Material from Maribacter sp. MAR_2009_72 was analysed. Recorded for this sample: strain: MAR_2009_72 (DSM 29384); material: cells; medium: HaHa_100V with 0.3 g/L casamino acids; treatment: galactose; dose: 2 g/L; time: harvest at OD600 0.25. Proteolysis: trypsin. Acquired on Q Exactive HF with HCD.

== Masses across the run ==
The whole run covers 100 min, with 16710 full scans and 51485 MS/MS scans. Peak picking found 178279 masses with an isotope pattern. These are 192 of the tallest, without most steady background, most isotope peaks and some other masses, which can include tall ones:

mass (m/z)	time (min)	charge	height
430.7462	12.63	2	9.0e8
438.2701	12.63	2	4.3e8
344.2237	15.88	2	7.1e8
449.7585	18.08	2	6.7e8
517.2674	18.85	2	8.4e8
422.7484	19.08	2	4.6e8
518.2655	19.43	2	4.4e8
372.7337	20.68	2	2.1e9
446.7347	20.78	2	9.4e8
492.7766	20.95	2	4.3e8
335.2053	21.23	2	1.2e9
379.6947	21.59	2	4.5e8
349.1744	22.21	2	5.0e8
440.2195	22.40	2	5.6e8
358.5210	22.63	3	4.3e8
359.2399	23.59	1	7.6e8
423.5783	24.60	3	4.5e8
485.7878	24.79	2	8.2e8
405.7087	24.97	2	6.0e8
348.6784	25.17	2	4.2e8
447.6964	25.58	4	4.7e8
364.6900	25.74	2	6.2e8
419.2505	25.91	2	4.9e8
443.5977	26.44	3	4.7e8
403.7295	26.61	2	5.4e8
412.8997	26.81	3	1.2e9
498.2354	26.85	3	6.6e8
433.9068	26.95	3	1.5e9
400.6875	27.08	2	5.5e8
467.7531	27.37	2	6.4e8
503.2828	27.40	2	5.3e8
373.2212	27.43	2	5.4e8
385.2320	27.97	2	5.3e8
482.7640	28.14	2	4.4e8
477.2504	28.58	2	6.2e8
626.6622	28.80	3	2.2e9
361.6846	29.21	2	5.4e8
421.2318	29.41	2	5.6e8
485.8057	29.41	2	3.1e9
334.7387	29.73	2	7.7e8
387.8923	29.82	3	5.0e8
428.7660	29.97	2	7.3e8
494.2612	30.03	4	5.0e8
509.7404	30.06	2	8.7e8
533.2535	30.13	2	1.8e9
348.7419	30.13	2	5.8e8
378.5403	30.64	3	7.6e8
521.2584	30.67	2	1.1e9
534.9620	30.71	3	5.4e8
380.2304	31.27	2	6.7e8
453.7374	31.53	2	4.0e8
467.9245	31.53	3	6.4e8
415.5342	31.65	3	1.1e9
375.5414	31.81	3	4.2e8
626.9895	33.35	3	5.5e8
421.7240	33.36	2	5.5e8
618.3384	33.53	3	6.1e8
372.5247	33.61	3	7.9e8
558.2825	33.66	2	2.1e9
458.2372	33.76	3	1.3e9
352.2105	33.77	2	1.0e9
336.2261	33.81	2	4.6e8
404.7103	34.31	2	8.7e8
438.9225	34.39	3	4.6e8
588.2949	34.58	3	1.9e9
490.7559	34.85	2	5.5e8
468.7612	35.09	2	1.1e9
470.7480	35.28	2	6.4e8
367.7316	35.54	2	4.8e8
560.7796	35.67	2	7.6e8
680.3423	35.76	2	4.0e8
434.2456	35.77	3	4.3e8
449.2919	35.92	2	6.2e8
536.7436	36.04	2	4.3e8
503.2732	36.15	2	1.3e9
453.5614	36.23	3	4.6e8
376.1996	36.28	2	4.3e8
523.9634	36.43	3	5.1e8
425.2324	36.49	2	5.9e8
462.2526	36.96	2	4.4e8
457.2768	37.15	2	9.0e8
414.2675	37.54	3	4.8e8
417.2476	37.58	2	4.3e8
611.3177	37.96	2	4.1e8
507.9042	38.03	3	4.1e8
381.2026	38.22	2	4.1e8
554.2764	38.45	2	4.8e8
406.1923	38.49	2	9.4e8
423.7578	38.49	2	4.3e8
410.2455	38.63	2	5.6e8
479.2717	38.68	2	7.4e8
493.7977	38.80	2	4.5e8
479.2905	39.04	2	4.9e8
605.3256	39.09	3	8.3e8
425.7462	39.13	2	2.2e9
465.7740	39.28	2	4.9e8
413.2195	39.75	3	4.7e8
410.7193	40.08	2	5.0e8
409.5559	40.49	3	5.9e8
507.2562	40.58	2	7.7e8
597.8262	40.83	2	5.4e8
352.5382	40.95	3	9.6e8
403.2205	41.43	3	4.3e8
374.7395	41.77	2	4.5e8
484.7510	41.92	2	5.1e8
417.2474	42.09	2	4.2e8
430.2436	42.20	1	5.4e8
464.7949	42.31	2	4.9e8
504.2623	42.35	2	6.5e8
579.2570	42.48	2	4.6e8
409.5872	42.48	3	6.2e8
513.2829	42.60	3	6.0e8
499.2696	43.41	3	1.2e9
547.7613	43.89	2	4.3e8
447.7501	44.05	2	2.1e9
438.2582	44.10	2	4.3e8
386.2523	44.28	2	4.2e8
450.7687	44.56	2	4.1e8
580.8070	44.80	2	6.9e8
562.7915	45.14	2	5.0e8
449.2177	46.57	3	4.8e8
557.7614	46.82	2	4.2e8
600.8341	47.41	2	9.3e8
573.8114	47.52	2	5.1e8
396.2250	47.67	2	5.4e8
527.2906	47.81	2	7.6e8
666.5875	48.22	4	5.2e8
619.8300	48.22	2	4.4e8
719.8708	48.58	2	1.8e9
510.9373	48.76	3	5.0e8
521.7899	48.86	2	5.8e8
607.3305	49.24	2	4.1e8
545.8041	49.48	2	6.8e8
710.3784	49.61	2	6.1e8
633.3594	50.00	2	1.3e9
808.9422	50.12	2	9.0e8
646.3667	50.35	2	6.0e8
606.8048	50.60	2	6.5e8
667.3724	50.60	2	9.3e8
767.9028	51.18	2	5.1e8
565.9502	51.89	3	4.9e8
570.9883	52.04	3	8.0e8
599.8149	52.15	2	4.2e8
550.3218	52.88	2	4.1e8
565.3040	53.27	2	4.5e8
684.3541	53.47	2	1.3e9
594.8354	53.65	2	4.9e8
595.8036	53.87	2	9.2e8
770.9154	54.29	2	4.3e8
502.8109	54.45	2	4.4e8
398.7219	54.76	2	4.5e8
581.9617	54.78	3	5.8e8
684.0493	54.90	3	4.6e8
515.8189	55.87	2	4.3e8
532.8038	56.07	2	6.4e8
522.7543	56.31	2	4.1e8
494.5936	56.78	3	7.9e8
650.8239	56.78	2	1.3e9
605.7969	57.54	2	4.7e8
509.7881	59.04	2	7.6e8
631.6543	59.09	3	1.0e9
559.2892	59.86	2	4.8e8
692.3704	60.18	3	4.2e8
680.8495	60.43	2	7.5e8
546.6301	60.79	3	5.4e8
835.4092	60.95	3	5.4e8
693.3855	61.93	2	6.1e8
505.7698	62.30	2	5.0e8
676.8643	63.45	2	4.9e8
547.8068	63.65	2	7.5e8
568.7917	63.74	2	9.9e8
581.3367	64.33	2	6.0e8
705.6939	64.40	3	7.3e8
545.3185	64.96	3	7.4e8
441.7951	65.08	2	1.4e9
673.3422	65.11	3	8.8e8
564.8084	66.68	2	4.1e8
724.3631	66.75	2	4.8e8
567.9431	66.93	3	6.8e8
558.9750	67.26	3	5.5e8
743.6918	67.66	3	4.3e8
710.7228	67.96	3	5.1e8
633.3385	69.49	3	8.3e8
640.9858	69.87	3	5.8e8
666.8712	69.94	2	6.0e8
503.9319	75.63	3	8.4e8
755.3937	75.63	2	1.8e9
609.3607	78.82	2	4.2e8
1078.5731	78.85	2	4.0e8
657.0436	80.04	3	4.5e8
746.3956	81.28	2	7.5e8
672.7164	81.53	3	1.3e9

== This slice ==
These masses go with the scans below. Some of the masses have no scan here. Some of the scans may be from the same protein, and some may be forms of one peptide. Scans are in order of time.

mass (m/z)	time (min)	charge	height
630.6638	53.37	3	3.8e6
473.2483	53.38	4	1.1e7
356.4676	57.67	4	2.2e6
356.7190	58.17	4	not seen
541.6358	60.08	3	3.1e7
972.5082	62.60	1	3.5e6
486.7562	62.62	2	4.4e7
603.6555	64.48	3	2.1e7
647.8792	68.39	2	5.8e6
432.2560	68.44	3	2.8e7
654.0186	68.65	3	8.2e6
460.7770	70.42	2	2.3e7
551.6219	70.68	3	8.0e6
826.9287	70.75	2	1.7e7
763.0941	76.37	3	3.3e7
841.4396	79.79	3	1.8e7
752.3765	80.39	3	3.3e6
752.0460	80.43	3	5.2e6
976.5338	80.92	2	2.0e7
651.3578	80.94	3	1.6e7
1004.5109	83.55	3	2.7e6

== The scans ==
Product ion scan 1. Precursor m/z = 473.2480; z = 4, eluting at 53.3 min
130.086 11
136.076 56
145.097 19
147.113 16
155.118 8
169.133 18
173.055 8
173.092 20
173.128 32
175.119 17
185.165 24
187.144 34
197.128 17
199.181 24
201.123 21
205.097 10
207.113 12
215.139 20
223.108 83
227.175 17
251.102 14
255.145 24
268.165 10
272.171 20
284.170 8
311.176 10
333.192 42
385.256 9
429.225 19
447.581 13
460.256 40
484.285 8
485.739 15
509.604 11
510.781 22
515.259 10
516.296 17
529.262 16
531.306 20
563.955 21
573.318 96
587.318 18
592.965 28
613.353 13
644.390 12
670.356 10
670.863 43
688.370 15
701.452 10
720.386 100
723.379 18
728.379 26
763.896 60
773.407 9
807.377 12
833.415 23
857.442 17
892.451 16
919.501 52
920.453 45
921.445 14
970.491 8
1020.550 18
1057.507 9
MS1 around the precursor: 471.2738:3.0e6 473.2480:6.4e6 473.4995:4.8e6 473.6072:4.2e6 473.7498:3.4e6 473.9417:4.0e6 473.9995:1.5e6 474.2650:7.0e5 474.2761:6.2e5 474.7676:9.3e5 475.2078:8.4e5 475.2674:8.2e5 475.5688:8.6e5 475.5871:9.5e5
Peptide call: LSYADDRVIHFGMIPR
Conf.: confident
From: Magnesium chelatase (CJ263_19190, A0A223VA36, Maribacter cobaltidurans)
Peak assignments:
- Imm-Y, 136.076
- a2, 173.128
- y1, 175.119
- b2, 201.123
- internal-FG, 205.097
- internal-SY-CO, 223.108
- internal-SY, 251.102
- y2-NH3, 255.145
- y2, 272.171
- y3, 385.256
- y7^2, 429.225
- y11^3, 447.581
- internal-DRVI, 484.285
- y13^3, 509.604
- y4, 516.296
- y14^3, 563.955
- y5, 573.318
- y15^3, 592.965
- y10^2, 613.353
- y11^2, 670.863
- y6, 720.386
- y12^2, 728.379
- y13^2, 763.896
- y7, 857.442
- a8, 892.451
- b8, 920.453

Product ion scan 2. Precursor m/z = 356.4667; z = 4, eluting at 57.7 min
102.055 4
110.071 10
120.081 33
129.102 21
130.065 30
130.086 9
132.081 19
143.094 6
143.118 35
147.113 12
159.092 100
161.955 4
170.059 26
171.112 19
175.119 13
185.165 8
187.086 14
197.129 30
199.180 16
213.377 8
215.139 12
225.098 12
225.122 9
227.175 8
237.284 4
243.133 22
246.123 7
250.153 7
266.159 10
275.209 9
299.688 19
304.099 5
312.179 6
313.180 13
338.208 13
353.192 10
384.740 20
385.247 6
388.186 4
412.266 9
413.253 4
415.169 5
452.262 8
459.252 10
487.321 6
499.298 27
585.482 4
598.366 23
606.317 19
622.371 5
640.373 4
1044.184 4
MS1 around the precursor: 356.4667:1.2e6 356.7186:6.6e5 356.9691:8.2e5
Peptide call: ELLLWGLVSHKK
Conf.: confident
From: Magnesium chelatase (CJ263_19190, A0A223VA36, Maribacter cobaltidurans)
Peak assignments:
- a1, 102.055
- Imm-H, 110.071
- y1-H2O, 129.102
- y1-NH3, 130.086
- internal-GL-CO, 143.118
- y1, 147.113
- Imm-W, 159.092
- internal-GL, 171.112
- internal-LL-CO, 199.180
- a2, 215.139
- internal-SH, 225.098
- b2-H2O, 225.122
- internal-LL, 227.175
- b2, 243.133
- y4^2, 250.153
- internal-HK, 266.159
- y2, 275.209
- y5^2, 299.688
- b3-H2O, 338.208
- internal-SHK, 353.192
- y7^2, 384.740
- y3, 412.266
- internal-LLW, 413.253
- internal-VSHK, 452.262
- y4, 499.298
- y5, 598.366

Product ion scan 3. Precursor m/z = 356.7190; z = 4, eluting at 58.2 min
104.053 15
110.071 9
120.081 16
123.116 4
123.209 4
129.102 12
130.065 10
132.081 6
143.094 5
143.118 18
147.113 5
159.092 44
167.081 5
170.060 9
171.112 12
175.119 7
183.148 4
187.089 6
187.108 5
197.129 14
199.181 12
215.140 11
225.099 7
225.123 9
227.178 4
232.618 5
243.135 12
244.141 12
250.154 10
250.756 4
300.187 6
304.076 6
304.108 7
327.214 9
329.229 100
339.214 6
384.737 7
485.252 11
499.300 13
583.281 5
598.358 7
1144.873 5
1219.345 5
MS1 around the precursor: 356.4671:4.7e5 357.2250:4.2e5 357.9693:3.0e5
Peptide call: ELLLWGLVSHKK as its M+1 isotope
Conf.: fairly confident
From: Magnesium chelatase (CJ263_19190, A0A223VA36, Maribacter cobaltidurans)
Peak assignments:
- Imm-H, 110.071
- y1-H2O, 129.102
- y1, 147.113
- Imm-W, 159.092
- a2, 215.140
- b2-H2O, 225.123
- b2, 243.135
- y4^2, 250.154
- y7^2, 384.737
- y4, 499.300
- y5, 598.358

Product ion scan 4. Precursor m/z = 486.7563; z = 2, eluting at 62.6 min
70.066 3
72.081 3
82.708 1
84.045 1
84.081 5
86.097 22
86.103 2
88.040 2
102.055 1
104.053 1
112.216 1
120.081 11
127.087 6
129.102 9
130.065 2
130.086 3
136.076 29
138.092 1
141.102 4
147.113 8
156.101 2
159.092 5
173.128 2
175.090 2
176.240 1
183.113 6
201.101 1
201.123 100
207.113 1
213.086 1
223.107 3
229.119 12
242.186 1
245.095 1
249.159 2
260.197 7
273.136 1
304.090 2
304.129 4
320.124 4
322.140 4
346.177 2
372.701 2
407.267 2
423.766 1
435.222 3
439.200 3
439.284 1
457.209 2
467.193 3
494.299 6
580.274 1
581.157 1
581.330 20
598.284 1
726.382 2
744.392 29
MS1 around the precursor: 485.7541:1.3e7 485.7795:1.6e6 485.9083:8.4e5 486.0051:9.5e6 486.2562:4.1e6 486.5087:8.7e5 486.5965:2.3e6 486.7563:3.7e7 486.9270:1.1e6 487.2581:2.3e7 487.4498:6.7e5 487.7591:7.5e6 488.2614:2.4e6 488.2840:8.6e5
Peptide call: DLYSSFLK
Conf.: confident
From: Magnesium chelatase (CJ263_19190, A0A223VA36, Maribacter cobaltidurans)
Peak assignments:
- Imm-K-NH3, 84.081
- Imm-L/I, 86.097
- a1, 88.040
- Imm-F, 120.081
- y1-H2O, 129.102
- y1-NH3, 130.086
- Imm-Y, 136.076
- y1, 147.113
- a2, 201.123
- b2, 229.119
- y2-H2O, 242.186
- y2, 260.197
- internal-SSF-H2O, 304.129
- internal-SSF, 322.140
- y6^2, 372.701
- y3, 407.267
- internal-SSFL, 435.222
- y4, 494.299
- y5, 581.330
- y6-H2O, 726.382
- y6, 744.392

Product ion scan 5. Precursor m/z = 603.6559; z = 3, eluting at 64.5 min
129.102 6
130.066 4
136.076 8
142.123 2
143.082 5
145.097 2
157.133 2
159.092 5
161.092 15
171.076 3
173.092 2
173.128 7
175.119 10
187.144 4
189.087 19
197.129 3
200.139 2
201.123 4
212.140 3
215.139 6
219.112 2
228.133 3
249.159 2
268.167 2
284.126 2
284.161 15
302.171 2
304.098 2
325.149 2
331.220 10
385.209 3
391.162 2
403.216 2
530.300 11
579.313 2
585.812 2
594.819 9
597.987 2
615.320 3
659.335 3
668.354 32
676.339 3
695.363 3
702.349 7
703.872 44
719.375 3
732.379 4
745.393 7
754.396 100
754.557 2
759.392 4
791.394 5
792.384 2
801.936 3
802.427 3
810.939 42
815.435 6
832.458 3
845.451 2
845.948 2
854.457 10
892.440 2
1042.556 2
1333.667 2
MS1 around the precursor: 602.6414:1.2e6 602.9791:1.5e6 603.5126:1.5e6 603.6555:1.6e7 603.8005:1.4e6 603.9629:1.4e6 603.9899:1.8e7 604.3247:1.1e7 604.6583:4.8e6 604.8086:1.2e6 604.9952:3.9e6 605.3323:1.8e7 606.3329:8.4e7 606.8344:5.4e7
Peptide call: TSITAFENLLSTAERR
Conf.: confident
From: Magnesium chelatase (CJ263_19190, A0A223VA36, Maribacter cobaltidurans)
Peak assignments:
- internal-TA-CO, 145.097
- a2, 161.092
- b2-H2O, 171.076
- internal-TA, 173.092
- internal-SI-CO, 173.128
- y1, 175.119
- internal-IT-CO, 187.144
- b2, 189.087
- internal-IT-H2O, 197.129
- internal-NL-CO, 200.139
- internal-SI, 201.123
- internal-IT, 215.139
- internal-AF, 219.112
- internal-NL, 228.133
- b3-H2O, 284.161
- b3, 302.171
- y2, 331.220
- b4-H2O, 385.209
- internal-FEN, 391.162
- b4, 403.216
- y9^2, 530.300
- y10-H2O^2, 585.812
- y10^2, 594.819
- y5-NH3, 615.320
- y11^2, 668.354
- y12-NH3^2, 695.363
- y6-NH3, 702.349
- y12^2, 703.872
- y6, 719.375
- y13-H2O^2, 745.393
- y13^2, 754.396
- y14-H2O^2, 801.936
- y14-NH3^2, 802.427
- y14^2, 810.939
- y7-NH3, 815.435
- y7, 832.458
- y15-H2O^2, 845.451
- y15-NH3^2, 845.948
- y15^2, 854.457
- y9-NH3, 1042.556

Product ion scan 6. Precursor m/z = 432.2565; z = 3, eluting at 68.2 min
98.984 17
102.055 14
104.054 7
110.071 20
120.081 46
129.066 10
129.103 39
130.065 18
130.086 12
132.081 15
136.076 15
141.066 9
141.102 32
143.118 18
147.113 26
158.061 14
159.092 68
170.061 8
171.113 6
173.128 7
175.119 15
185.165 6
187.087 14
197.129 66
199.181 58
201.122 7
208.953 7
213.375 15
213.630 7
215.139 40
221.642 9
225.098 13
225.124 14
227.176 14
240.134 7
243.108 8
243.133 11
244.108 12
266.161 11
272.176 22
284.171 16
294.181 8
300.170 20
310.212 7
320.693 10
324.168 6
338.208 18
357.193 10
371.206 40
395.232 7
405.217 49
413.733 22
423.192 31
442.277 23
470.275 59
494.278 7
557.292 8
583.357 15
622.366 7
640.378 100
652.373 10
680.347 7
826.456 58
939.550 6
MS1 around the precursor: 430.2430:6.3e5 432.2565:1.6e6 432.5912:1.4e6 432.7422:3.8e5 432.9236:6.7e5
Relative to scan 2, this peptide measures about 128.09 Da lighter. The peaks in common include that scan's b2 and y1. Moved by the same mass, divided by the ion's charge: that scan's y3 to 284.171 (y2 here), y4 to 371.206 (y3 here), y5 to 470.275 (y4 here), y7^2 to 320.693 (y6^2 here).
Peptide call: ELLLWGLVSHK
Conf.: confident
From: Magnesium chelatase (CJ263_19190, A0A223VA36, Maribacter cobaltidurans)
Peak assignments:
- a1, 102.055
- Imm-H, 110.071
- y1-H2O, 129.103
- y1-NH3, 130.086
- internal-GL-CO, 143.118
- y1, 147.113
- Imm-W, 159.092
- internal-GL, 171.113
- internal-LL-CO, 199.181
- a2, 215.139
- internal-SH, 225.098
- b2-H2O, 225.124
- internal-LL, 227.176
- b2, 243.133
- internal-WG, 244.108
- y2-H2O, 266.161
- internal-LW-CO, 272.176
- y2, 284.171
- internal-LW, 300.170
- y6^2, 320.693
- internal-VSH, 324.168
- b3-H2O, 338.208
- internal-LWG, 357.193
- y3, 371.206
- y7-NH3^2, 405.217
- y7^2, 413.733
- y4, 470.275
- y5, 583.357
- y6-H2O, 622.366
- y6, 640.378
- y7, 826.456
- y8, 939.550

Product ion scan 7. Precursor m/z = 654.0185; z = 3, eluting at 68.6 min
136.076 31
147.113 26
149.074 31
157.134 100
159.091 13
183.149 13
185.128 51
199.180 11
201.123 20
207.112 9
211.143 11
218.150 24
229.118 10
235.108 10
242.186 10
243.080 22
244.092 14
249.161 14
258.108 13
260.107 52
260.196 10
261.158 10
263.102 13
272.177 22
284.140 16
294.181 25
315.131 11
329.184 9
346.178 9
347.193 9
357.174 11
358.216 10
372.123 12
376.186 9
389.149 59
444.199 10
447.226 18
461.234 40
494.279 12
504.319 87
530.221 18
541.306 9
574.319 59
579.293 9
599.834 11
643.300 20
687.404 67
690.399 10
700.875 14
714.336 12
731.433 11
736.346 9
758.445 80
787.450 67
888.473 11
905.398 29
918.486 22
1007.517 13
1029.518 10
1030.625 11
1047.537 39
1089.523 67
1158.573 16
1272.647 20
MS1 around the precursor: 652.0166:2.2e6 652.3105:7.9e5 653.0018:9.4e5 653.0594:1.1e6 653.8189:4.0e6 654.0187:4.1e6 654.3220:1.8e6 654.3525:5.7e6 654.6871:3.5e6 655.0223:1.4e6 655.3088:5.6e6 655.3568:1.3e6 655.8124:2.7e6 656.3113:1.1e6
Peptide call: unassigned

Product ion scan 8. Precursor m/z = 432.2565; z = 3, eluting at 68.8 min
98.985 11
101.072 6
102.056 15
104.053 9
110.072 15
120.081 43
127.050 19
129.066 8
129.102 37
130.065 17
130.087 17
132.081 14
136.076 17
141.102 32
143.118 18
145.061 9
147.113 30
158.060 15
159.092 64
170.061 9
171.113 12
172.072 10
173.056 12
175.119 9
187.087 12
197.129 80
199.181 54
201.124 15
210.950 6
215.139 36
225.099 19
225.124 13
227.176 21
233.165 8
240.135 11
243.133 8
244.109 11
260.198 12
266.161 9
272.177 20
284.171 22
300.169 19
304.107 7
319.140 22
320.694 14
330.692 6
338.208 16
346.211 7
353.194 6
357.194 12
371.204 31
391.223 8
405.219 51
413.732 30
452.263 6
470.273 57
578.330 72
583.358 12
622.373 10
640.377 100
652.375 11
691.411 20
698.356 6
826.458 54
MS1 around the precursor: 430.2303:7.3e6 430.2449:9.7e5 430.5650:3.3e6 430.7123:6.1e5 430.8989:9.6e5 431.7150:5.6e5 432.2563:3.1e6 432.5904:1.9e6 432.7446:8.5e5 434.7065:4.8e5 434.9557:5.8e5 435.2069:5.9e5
The same precursor as scan 6. Recurring here: scan 6's y2, y3, y4, y5, y6, y6^2, y7 and y7^2.
Peptide call: ELLLWGLVSHK
Conf.: confident
From: Magnesium chelatase (CJ263_19190, A0A223VA36, Maribacter cobaltidurans)
Peak assignments:
- a1, 102.056
- Imm-H, 110.072
- y1-H2O, 129.102
- y1-NH3, 130.087
- internal-GL-CO, 143.118
- y1, 147.113
- Imm-W, 159.092
- internal-GL, 171.113
- internal-LL-CO, 199.181
- a2, 215.139
- internal-SH, 225.099
- b2-H2O, 225.124
- internal-LL, 227.176
- b2, 243.133
- internal-WG, 244.109
- y2-H2O, 266.161
- internal-LW-CO, 272.177
- y2, 284.171
- internal-LW, 300.169
- y6^2, 320.694
- b3-H2O, 338.208
- y3-H2O, 353.194
- internal-LWG, 357.194
- y3, 371.204
- y7-NH3^2, 405.219
- y7^2, 413.732
- y4-H2O, 452.263
- y4, 470.273
- y5, 583.358
- y6-H2O, 622.373
- y6, 640.377
- y7, 826.458

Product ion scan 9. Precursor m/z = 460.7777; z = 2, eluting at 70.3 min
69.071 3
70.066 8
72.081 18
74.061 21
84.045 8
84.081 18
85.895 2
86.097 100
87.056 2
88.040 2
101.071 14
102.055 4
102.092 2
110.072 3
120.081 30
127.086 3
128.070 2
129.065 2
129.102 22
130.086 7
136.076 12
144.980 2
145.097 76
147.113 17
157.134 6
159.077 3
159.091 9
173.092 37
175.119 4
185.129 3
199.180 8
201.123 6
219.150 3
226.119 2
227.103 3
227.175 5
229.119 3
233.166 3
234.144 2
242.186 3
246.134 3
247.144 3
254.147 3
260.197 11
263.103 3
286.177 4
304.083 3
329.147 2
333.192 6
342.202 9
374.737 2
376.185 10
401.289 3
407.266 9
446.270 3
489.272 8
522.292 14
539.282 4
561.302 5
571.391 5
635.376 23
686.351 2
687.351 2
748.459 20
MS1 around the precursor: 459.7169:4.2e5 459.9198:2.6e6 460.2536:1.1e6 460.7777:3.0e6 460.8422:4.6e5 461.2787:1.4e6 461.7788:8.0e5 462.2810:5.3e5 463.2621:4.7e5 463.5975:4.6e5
Peptide call: TALLDFLK
Conf.: confident
Peak assignments:
- a1, 74.061
- Imm-K-NH3, 84.081
- Imm-L/I, 86.097
- Imm-D, 88.040
- Imm-F, 120.081
- y1-H2O, 129.102
- y1-NH3, 130.086
- a2, 145.097
- y1, 147.113
- internal-AL-CO, 157.134
- b2, 173.092
- internal-AL, 185.129
- internal-LL-CO, 199.180
- internal-LD-CO, 201.123
- internal-LL, 227.175
- internal-LD, 229.119
- y2-H2O, 242.186
- y2, 260.197
- internal-DF, 263.103
- b3, 286.177
- internal-LLD, 342.202
- y6^2, 374.737
- internal-LDF, 376.185
- y3, 407.266
- internal-LLDF, 489.272
- y4, 522.292
- y5, 635.376
- y6, 748.459

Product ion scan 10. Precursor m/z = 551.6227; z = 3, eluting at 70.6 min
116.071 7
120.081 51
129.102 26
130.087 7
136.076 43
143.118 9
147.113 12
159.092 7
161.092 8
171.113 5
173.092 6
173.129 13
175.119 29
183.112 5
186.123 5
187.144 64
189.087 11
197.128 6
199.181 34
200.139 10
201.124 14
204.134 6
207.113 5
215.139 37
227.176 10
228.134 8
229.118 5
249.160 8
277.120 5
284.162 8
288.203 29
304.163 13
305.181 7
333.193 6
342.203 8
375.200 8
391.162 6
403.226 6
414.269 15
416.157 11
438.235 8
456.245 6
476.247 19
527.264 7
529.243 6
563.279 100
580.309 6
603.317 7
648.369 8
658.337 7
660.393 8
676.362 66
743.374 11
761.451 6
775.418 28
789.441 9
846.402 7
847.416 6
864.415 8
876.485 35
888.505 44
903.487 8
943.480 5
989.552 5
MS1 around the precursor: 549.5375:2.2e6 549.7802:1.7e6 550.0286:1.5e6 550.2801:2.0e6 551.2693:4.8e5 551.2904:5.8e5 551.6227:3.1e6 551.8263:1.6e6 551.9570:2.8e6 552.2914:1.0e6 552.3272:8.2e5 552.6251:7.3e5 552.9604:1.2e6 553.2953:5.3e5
Compared with scan 5, the neutral mass is about 156.10 Da lighter. Recurring here: scan 5's b2, b4 and y1. Moved by the same mass: that scan's y6 to 563.279 (y5 here), y7 to 676.362 (y6 here).
Peptide call: TSITAFENLLSTAER
Conf.: confident
From: Magnesium chelatase (CJ263_19190, A0A223VA36, Maribacter cobaltidurans)
Peak assignments:
- Imm-F, 120.081
- a2, 161.092
- y1, 175.119
- b2, 189.087
- b3-H2O, 284.162
- y2, 304.163
- y3, 375.200
- internal-FEN, 391.162
- b4, 403.226
- b5-H2O, 456.245
- y4, 476.247
- y5, 563.279
- b6-H2O, 603.317
- y6, 676.362
- y7, 789.441
- b8-H2O, 846.402
- b8, 864.415
- y8, 903.487
Likely interfering peptide: IIDLFSPIGK, charge 2, m/z 551.83; its peaks: y1 147.113, y2 204.134, b2 227.176, b3 342.203, y4 414.269, y6 648.369, y8 876.485

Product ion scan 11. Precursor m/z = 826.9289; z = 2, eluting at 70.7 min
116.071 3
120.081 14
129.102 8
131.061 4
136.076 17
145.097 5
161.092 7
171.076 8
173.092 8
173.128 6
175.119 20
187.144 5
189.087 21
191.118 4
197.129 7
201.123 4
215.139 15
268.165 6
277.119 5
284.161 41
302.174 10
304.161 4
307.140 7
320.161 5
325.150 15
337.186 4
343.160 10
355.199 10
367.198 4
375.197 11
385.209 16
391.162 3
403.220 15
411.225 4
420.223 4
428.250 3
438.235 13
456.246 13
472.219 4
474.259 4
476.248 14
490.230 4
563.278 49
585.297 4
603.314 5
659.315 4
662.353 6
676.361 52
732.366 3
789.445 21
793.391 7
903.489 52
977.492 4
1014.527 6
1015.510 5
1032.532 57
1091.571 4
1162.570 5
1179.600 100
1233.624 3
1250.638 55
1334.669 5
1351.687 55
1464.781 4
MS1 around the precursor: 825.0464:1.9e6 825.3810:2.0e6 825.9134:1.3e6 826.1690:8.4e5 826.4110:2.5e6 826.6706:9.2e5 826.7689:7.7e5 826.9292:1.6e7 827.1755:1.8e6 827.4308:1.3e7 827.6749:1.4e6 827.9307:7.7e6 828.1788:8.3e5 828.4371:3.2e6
Same neutral mass as scan 10, at another charge and at about the same time. Shared peaks include scan 10's y1, y2, y3, y4, y5, y6, y7 and y8.
Peptide call: TSITAFENLLSTAER
Conf.: confident
From: Magnesium chelatase (CJ263_19190, A0A223VA36, Maribacter cobaltidurans)
Peak assignments:
- Imm-F, 120.081
- internal-TA-CO, 145.097
- a2, 161.092
- b2-H2O, 171.076
- internal-TA, 173.092
- internal-SI-CO, 173.128
- y1, 175.119
- internal-IT-CO, 187.144
- b2, 189.087
- internal-IT-H2O, 197.129
- internal-SI, 201.123
- internal-IT, 215.139
- internal-FE, 277.119
- b3-H2O, 284.161
- b3, 302.174
- y2, 304.161
- internal-TAF, 320.161
- y3, 375.197
- b4-H2O, 385.209
- internal-FEN, 391.162
- b4, 403.220
- internal-NLLS, 428.250
- b5-H2O, 456.246
- b5, 474.259
- y4, 476.248
- y5, 563.278
- b6-H2O, 603.314
- y6, 676.361
- y7, 789.445
- y8, 903.489
- b9, 977.492
- y9-H2O, 1014.527
- y9-NH3, 1015.510
- y9, 1032.532
- y10-NH3, 1162.570
- y10, 1179.600
- y11, 1250.638
- y12-NH3, 1334.669
- y12, 1351.687
- y13, 1464.781

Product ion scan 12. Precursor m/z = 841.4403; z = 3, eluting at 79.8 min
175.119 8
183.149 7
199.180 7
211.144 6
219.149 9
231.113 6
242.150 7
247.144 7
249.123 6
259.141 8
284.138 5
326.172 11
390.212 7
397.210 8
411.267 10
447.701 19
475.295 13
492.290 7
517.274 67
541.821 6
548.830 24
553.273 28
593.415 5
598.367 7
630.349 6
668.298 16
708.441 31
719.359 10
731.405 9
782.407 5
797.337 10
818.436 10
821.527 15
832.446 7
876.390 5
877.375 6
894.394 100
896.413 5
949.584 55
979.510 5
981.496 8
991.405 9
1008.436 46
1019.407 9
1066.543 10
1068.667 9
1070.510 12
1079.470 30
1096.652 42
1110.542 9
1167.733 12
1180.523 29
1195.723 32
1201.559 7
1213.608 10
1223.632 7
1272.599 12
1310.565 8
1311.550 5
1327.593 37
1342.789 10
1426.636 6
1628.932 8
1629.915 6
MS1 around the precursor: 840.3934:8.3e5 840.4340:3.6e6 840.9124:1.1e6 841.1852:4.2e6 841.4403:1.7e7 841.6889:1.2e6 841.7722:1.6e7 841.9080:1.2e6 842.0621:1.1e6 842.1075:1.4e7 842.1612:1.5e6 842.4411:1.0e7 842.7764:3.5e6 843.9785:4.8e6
Peptide call: LRLPLDIQFVFTANPEDYTNR
Conf.: tentative
Lower-ranked matches: LRLPLDLQFVFTANPEDYTNR (tentative)
From: Magnesium chelatase (CJ263_19190, A0A223VA36, Maribacter cobaltidurans)
Peak assignments for the leading candidate:
- y1, 175.119
- internal-LP-CO, 183.149
- internal-LP, 211.144
- internal-FV-CO, 219.149
- internal-FT-H2O, 231.113
- internal-IQ, 242.150
- internal-FV, 247.144
- internal-FT, 249.123
- internal-PLD, 326.172
- y3, 390.212
- b7^2, 411.267
- y7^2, 447.701
- b8^2, 475.295
- b9^2, 548.830
- y4, 553.273
- b5, 593.415
- b10^2, 598.367
- y5, 668.298
- b6, 708.441
- y6, 797.337
- b7, 821.527
- y7-H2O, 876.390
- y7-NH3, 877.375
- y7, 894.394
- b8, 949.584
- y8-NH3, 991.405
- y8, 1008.436
- y18^2, 1070.510
- y9, 1079.470
- b9, 1096.652
- a10, 1167.733
- y10, 1180.523
- b10, 1195.723
- y11-NH3, 1310.565
- y11, 1327.593
- b11, 1342.789
- b14, 1628.932

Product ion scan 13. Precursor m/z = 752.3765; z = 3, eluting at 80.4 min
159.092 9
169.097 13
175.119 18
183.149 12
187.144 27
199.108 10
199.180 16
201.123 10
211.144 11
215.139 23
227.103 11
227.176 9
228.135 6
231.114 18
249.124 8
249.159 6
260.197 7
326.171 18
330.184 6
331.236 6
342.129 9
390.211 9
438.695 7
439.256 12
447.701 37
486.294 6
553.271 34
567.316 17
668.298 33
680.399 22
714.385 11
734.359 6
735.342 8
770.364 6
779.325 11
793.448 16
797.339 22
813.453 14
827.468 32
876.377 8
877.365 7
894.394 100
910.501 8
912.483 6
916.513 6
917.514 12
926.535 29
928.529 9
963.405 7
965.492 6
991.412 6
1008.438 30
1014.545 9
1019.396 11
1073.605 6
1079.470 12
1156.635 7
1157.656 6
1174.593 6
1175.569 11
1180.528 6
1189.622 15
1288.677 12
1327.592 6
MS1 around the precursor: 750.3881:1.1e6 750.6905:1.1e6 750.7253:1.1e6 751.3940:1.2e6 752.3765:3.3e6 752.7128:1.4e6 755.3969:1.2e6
Peptide call: LPLDLQFVFTANPEDYTNR as its M+2 isotope
Conf.: fairly confident
Lower-ranked matches: LPLDIQFVFTANPEDYTNR as its M+2 isotope (doubtful)
From: Magnesium chelatase (CJ263_19190, A0A223VA36, Maribacter cobaltidurans)
Peak assignments for the leading candidate:
- y1, 175.119
- a2, 183.149
- internal-PE-CO, 199.108
- b2, 211.144
- internal-PE, 227.103
- internal-FT-H2O, 231.114
- internal-FT, 249.124
- internal-PLD, 326.171
- internal-PED, 342.129
- y3, 390.211
- y7-H2O^2, 438.695
- b4, 439.256
- y7^2, 447.701
- y4, 553.271
- internal-PLDLQ, 567.316
- y5, 668.298
- b6, 680.399
- internal-PLDLQF, 714.385
- y6-H2O, 779.325
- y6, 797.339
- b7, 827.468
- y7-H2O, 876.377
- y7-NH3, 877.365
- y7, 894.394
- b8, 926.535
- y8-NH3, 991.412
- y8, 1008.438
- b9, 1073.605
- y9, 1079.470
- b10-H2O, 1156.635
- y10, 1180.528
- y11, 1327.592

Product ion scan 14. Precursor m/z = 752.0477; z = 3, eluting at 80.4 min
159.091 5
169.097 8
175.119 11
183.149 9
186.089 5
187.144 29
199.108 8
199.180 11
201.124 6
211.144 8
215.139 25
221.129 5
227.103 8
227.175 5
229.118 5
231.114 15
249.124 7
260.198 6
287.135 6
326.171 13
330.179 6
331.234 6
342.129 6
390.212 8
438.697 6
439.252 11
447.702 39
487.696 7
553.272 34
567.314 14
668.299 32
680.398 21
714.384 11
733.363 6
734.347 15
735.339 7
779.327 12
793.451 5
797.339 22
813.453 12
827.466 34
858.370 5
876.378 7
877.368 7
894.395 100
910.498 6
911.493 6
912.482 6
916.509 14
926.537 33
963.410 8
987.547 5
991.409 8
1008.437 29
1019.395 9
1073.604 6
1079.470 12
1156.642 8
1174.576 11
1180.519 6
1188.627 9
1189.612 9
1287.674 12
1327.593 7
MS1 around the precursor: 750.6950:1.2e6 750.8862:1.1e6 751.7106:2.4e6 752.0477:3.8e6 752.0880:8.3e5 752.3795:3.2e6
Peptide call: LPLDLQFVFTANPEDYTNR as its M+1 isotope
Conf.: fairly confident
Lower-ranked matches: LPLDIQFVFTANPEDYTNR as its M+1 isotope (doubtful)
From: Magnesium chelatase (CJ263_19190, A0A223VA36, Maribacter cobaltidurans)
Peak assignments for the leading candidate:
- y1, 175.119
- a2, 183.149
- internal-AN, 186.089
- internal-PE-CO, 199.108
- internal-LD-CO, 201.124
- b2, 211.144
- internal-FT-CO, 221.129
- internal-PE, 227.103
- internal-LD, 229.118
- internal-FT-H2O, 231.114
- internal-FT, 249.124
- internal-TAN, 287.135
- internal-PLD, 326.171
- internal-PED, 342.129
- y3, 390.212
- y7-H2O^2, 438.697
- b4, 439.252
- y7^2, 447.702
- y4, 553.272
- internal-PLDLQ, 567.314
- y5, 668.299
- b6, 680.398
- internal-PLDLQF, 714.384
- y6-H2O, 779.327
- y6, 797.339
- b7, 827.466
- y7-H2O, 876.378
- y7-NH3, 877.368
- y7, 894.395
- b8, 926.537
- y8-NH3, 991.409
- y8, 1008.437
- b9, 1073.604
- y9, 1079.470
- b10-H2O, 1156.642
- y10, 1180.519
- y11, 1327.593

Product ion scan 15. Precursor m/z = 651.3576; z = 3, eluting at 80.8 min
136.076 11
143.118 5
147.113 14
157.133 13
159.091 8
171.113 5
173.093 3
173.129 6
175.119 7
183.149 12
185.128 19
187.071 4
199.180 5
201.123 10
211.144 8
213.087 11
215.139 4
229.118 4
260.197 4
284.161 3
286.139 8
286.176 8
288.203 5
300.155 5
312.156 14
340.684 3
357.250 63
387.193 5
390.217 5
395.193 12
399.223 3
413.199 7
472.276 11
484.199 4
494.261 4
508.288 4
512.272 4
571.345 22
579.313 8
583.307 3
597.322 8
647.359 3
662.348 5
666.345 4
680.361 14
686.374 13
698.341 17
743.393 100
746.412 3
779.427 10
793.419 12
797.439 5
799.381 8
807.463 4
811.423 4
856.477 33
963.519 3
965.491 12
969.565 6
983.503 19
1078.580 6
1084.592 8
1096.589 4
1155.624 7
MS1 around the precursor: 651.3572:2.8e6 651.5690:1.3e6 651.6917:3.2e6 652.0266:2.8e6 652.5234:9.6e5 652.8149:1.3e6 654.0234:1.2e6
Peptide call: LATPDVTVADLIGDVDPIK
Conf.: confident
From: Magnesium chelatase (CJ263_19190, A0A223VA36, Maribacter cobaltidurans)
Peak assignments:
- internal-VA-CO, 143.118
- y1, 147.113
- a2, 157.133
- internal-VA, 171.113
- internal-AT, 173.093
- internal-VT-CO, 173.129
- internal-PI-CO, 183.149
- b2, 185.128
- internal-AD, 187.071
- internal-VT, 201.123
- internal-PI, 211.144
- internal-PD, 213.087
- internal-DL, 229.118
- y2, 260.197
- internal-VAD, 286.139
- b3, 286.176
- internal-ADL, 300.155
- internal-PDV, 312.156
- y3, 357.250
- internal-VADL, 399.223
- y4, 472.276
- internal-PDVTV, 512.272
- y5, 571.345
- b6-H2O, 579.313
- internal-PDVTVA, 583.307
- b6, 597.322
- b7-H2O, 680.361
- y6, 686.374
- y7, 743.393
- b8-H2O, 779.427
- b8, 797.439
- y8, 856.477
- b10-H2O, 965.491
- y9, 969.565
- b10, 983.503
- b11-H2O, 1078.580
- y10, 1084.592
- b11, 1096.589
- y11, 1155.624

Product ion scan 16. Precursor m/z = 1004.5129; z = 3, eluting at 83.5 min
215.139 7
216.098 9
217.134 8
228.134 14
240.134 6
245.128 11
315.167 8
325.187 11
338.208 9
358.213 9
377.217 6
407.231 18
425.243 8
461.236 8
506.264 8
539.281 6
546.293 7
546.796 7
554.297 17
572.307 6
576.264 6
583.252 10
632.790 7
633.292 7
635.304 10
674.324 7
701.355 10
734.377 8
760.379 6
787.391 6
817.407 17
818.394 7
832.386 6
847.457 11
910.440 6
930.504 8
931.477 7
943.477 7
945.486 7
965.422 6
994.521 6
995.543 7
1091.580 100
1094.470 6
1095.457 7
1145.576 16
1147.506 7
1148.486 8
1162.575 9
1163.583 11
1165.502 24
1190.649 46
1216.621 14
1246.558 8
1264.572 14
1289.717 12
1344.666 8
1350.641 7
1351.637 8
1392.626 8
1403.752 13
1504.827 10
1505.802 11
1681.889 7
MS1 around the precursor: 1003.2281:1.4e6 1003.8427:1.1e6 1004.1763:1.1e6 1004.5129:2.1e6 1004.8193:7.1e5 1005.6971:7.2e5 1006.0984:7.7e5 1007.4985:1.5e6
Peptide call: VTGFTNSEEEAVQLTNVVPFLVEDMLK as its M+2 isotope
Conf.: confident
Peak assignments:
- internal-LT, 215.139
- internal-TN, 216.098
- internal-PF-CO, 217.134
- internal-VQ, 228.134
- b3-H2O, 240.134
- internal-PF, 245.128
- internal-TNV, 315.167
- internal-PFL, 358.213
- b5, 506.264
- y9^2, 546.293
- y9^2 13C, 546.796
- y5, 635.304
- internal-PFLVED, 701.355
- y6, 734.377
- y7, 847.457
- b9, 965.422
- y8, 994.521
- y9, 1091.580
- b10, 1094.470
- b11-H2O, 1147.506
- b11-NH3, 1148.486
- b11, 1165.502
- y10, 1190.649
- b12-H2O, 1246.558
- b12, 1264.572
- y11, 1289.717
- b13, 1392.626
- y12, 1403.752
- y13, 1504.827

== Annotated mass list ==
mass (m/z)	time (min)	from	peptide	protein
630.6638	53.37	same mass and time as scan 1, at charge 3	LSYADDRVIHFGMIPR	Magnesium chelatase (A0A223VA36)
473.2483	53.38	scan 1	LSYADDRVIHFGMIPR	Magnesium chelatase (A0A223VA36)
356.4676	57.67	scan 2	ELLLWGLVSHKK	Magnesium chelatase (A0A223VA36)
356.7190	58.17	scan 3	ELLLWGLVSHKK as its M+1 isotope	Magnesium chelatase (A0A223VA36)
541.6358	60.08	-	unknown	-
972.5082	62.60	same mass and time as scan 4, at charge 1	DLYSSFLK	Magnesium chelatase (A0A223VA36)
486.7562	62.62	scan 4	DLYSSFLK	Magnesium chelatase (A0A223VA36)
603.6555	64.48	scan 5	TSITAFENLLSTAERR	Magnesium chelatase (A0A223VA36)
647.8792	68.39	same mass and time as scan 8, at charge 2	ELLLWGLVSHK	Magnesium chelatase (A0A223VA36)
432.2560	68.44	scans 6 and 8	ELLLWGLVSHK	Magnesium chelatase (A0A223VA36)
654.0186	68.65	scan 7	unknown	-
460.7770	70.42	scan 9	TALLDFLK	-
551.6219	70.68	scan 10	TSITAFENLLSTAER	Magnesium chelatase (A0A223VA36)
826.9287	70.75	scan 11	TSITAFENLLSTAER	Magnesium chelatase (A0A223VA36)
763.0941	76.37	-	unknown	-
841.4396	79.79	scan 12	LRLPLDIQFVFTANPEDYTNR (I or L uncertain)	Magnesium chelatase (A0A223VA36)
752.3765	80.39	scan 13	LPLDLQFVFTANPEDYTNR as its M+2 isotope	Magnesium chelatase (A0A223VA36)
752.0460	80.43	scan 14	LPLDLQFVFTANPEDYTNR as its M+1 isotope	Magnesium chelatase (A0A223VA36)
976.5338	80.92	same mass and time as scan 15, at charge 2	LATPDVTVADLIGDVDPIK	Magnesium chelatase (A0A223VA36)
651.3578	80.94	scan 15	LATPDVTVADLIGDVDPIK	Magnesium chelatase (A0A223VA36)
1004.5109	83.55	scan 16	VTGFTNSEEEAVQLTNVVPFLVEDMLK as its M+2 isotope	-

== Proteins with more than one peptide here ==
- Scans 1, 2, 3, 4, 5, 6, 8, 10, 11, 12, 13, 14 and 15: 9 peptides of Magnesium chelatase (CJ263_19190, A0A223VA36, Maribacter cobaltidurans). These scans cover residues 138-156, 162-177, 215-235, 312-327, 455-466 and 480-487 of its 489 residues.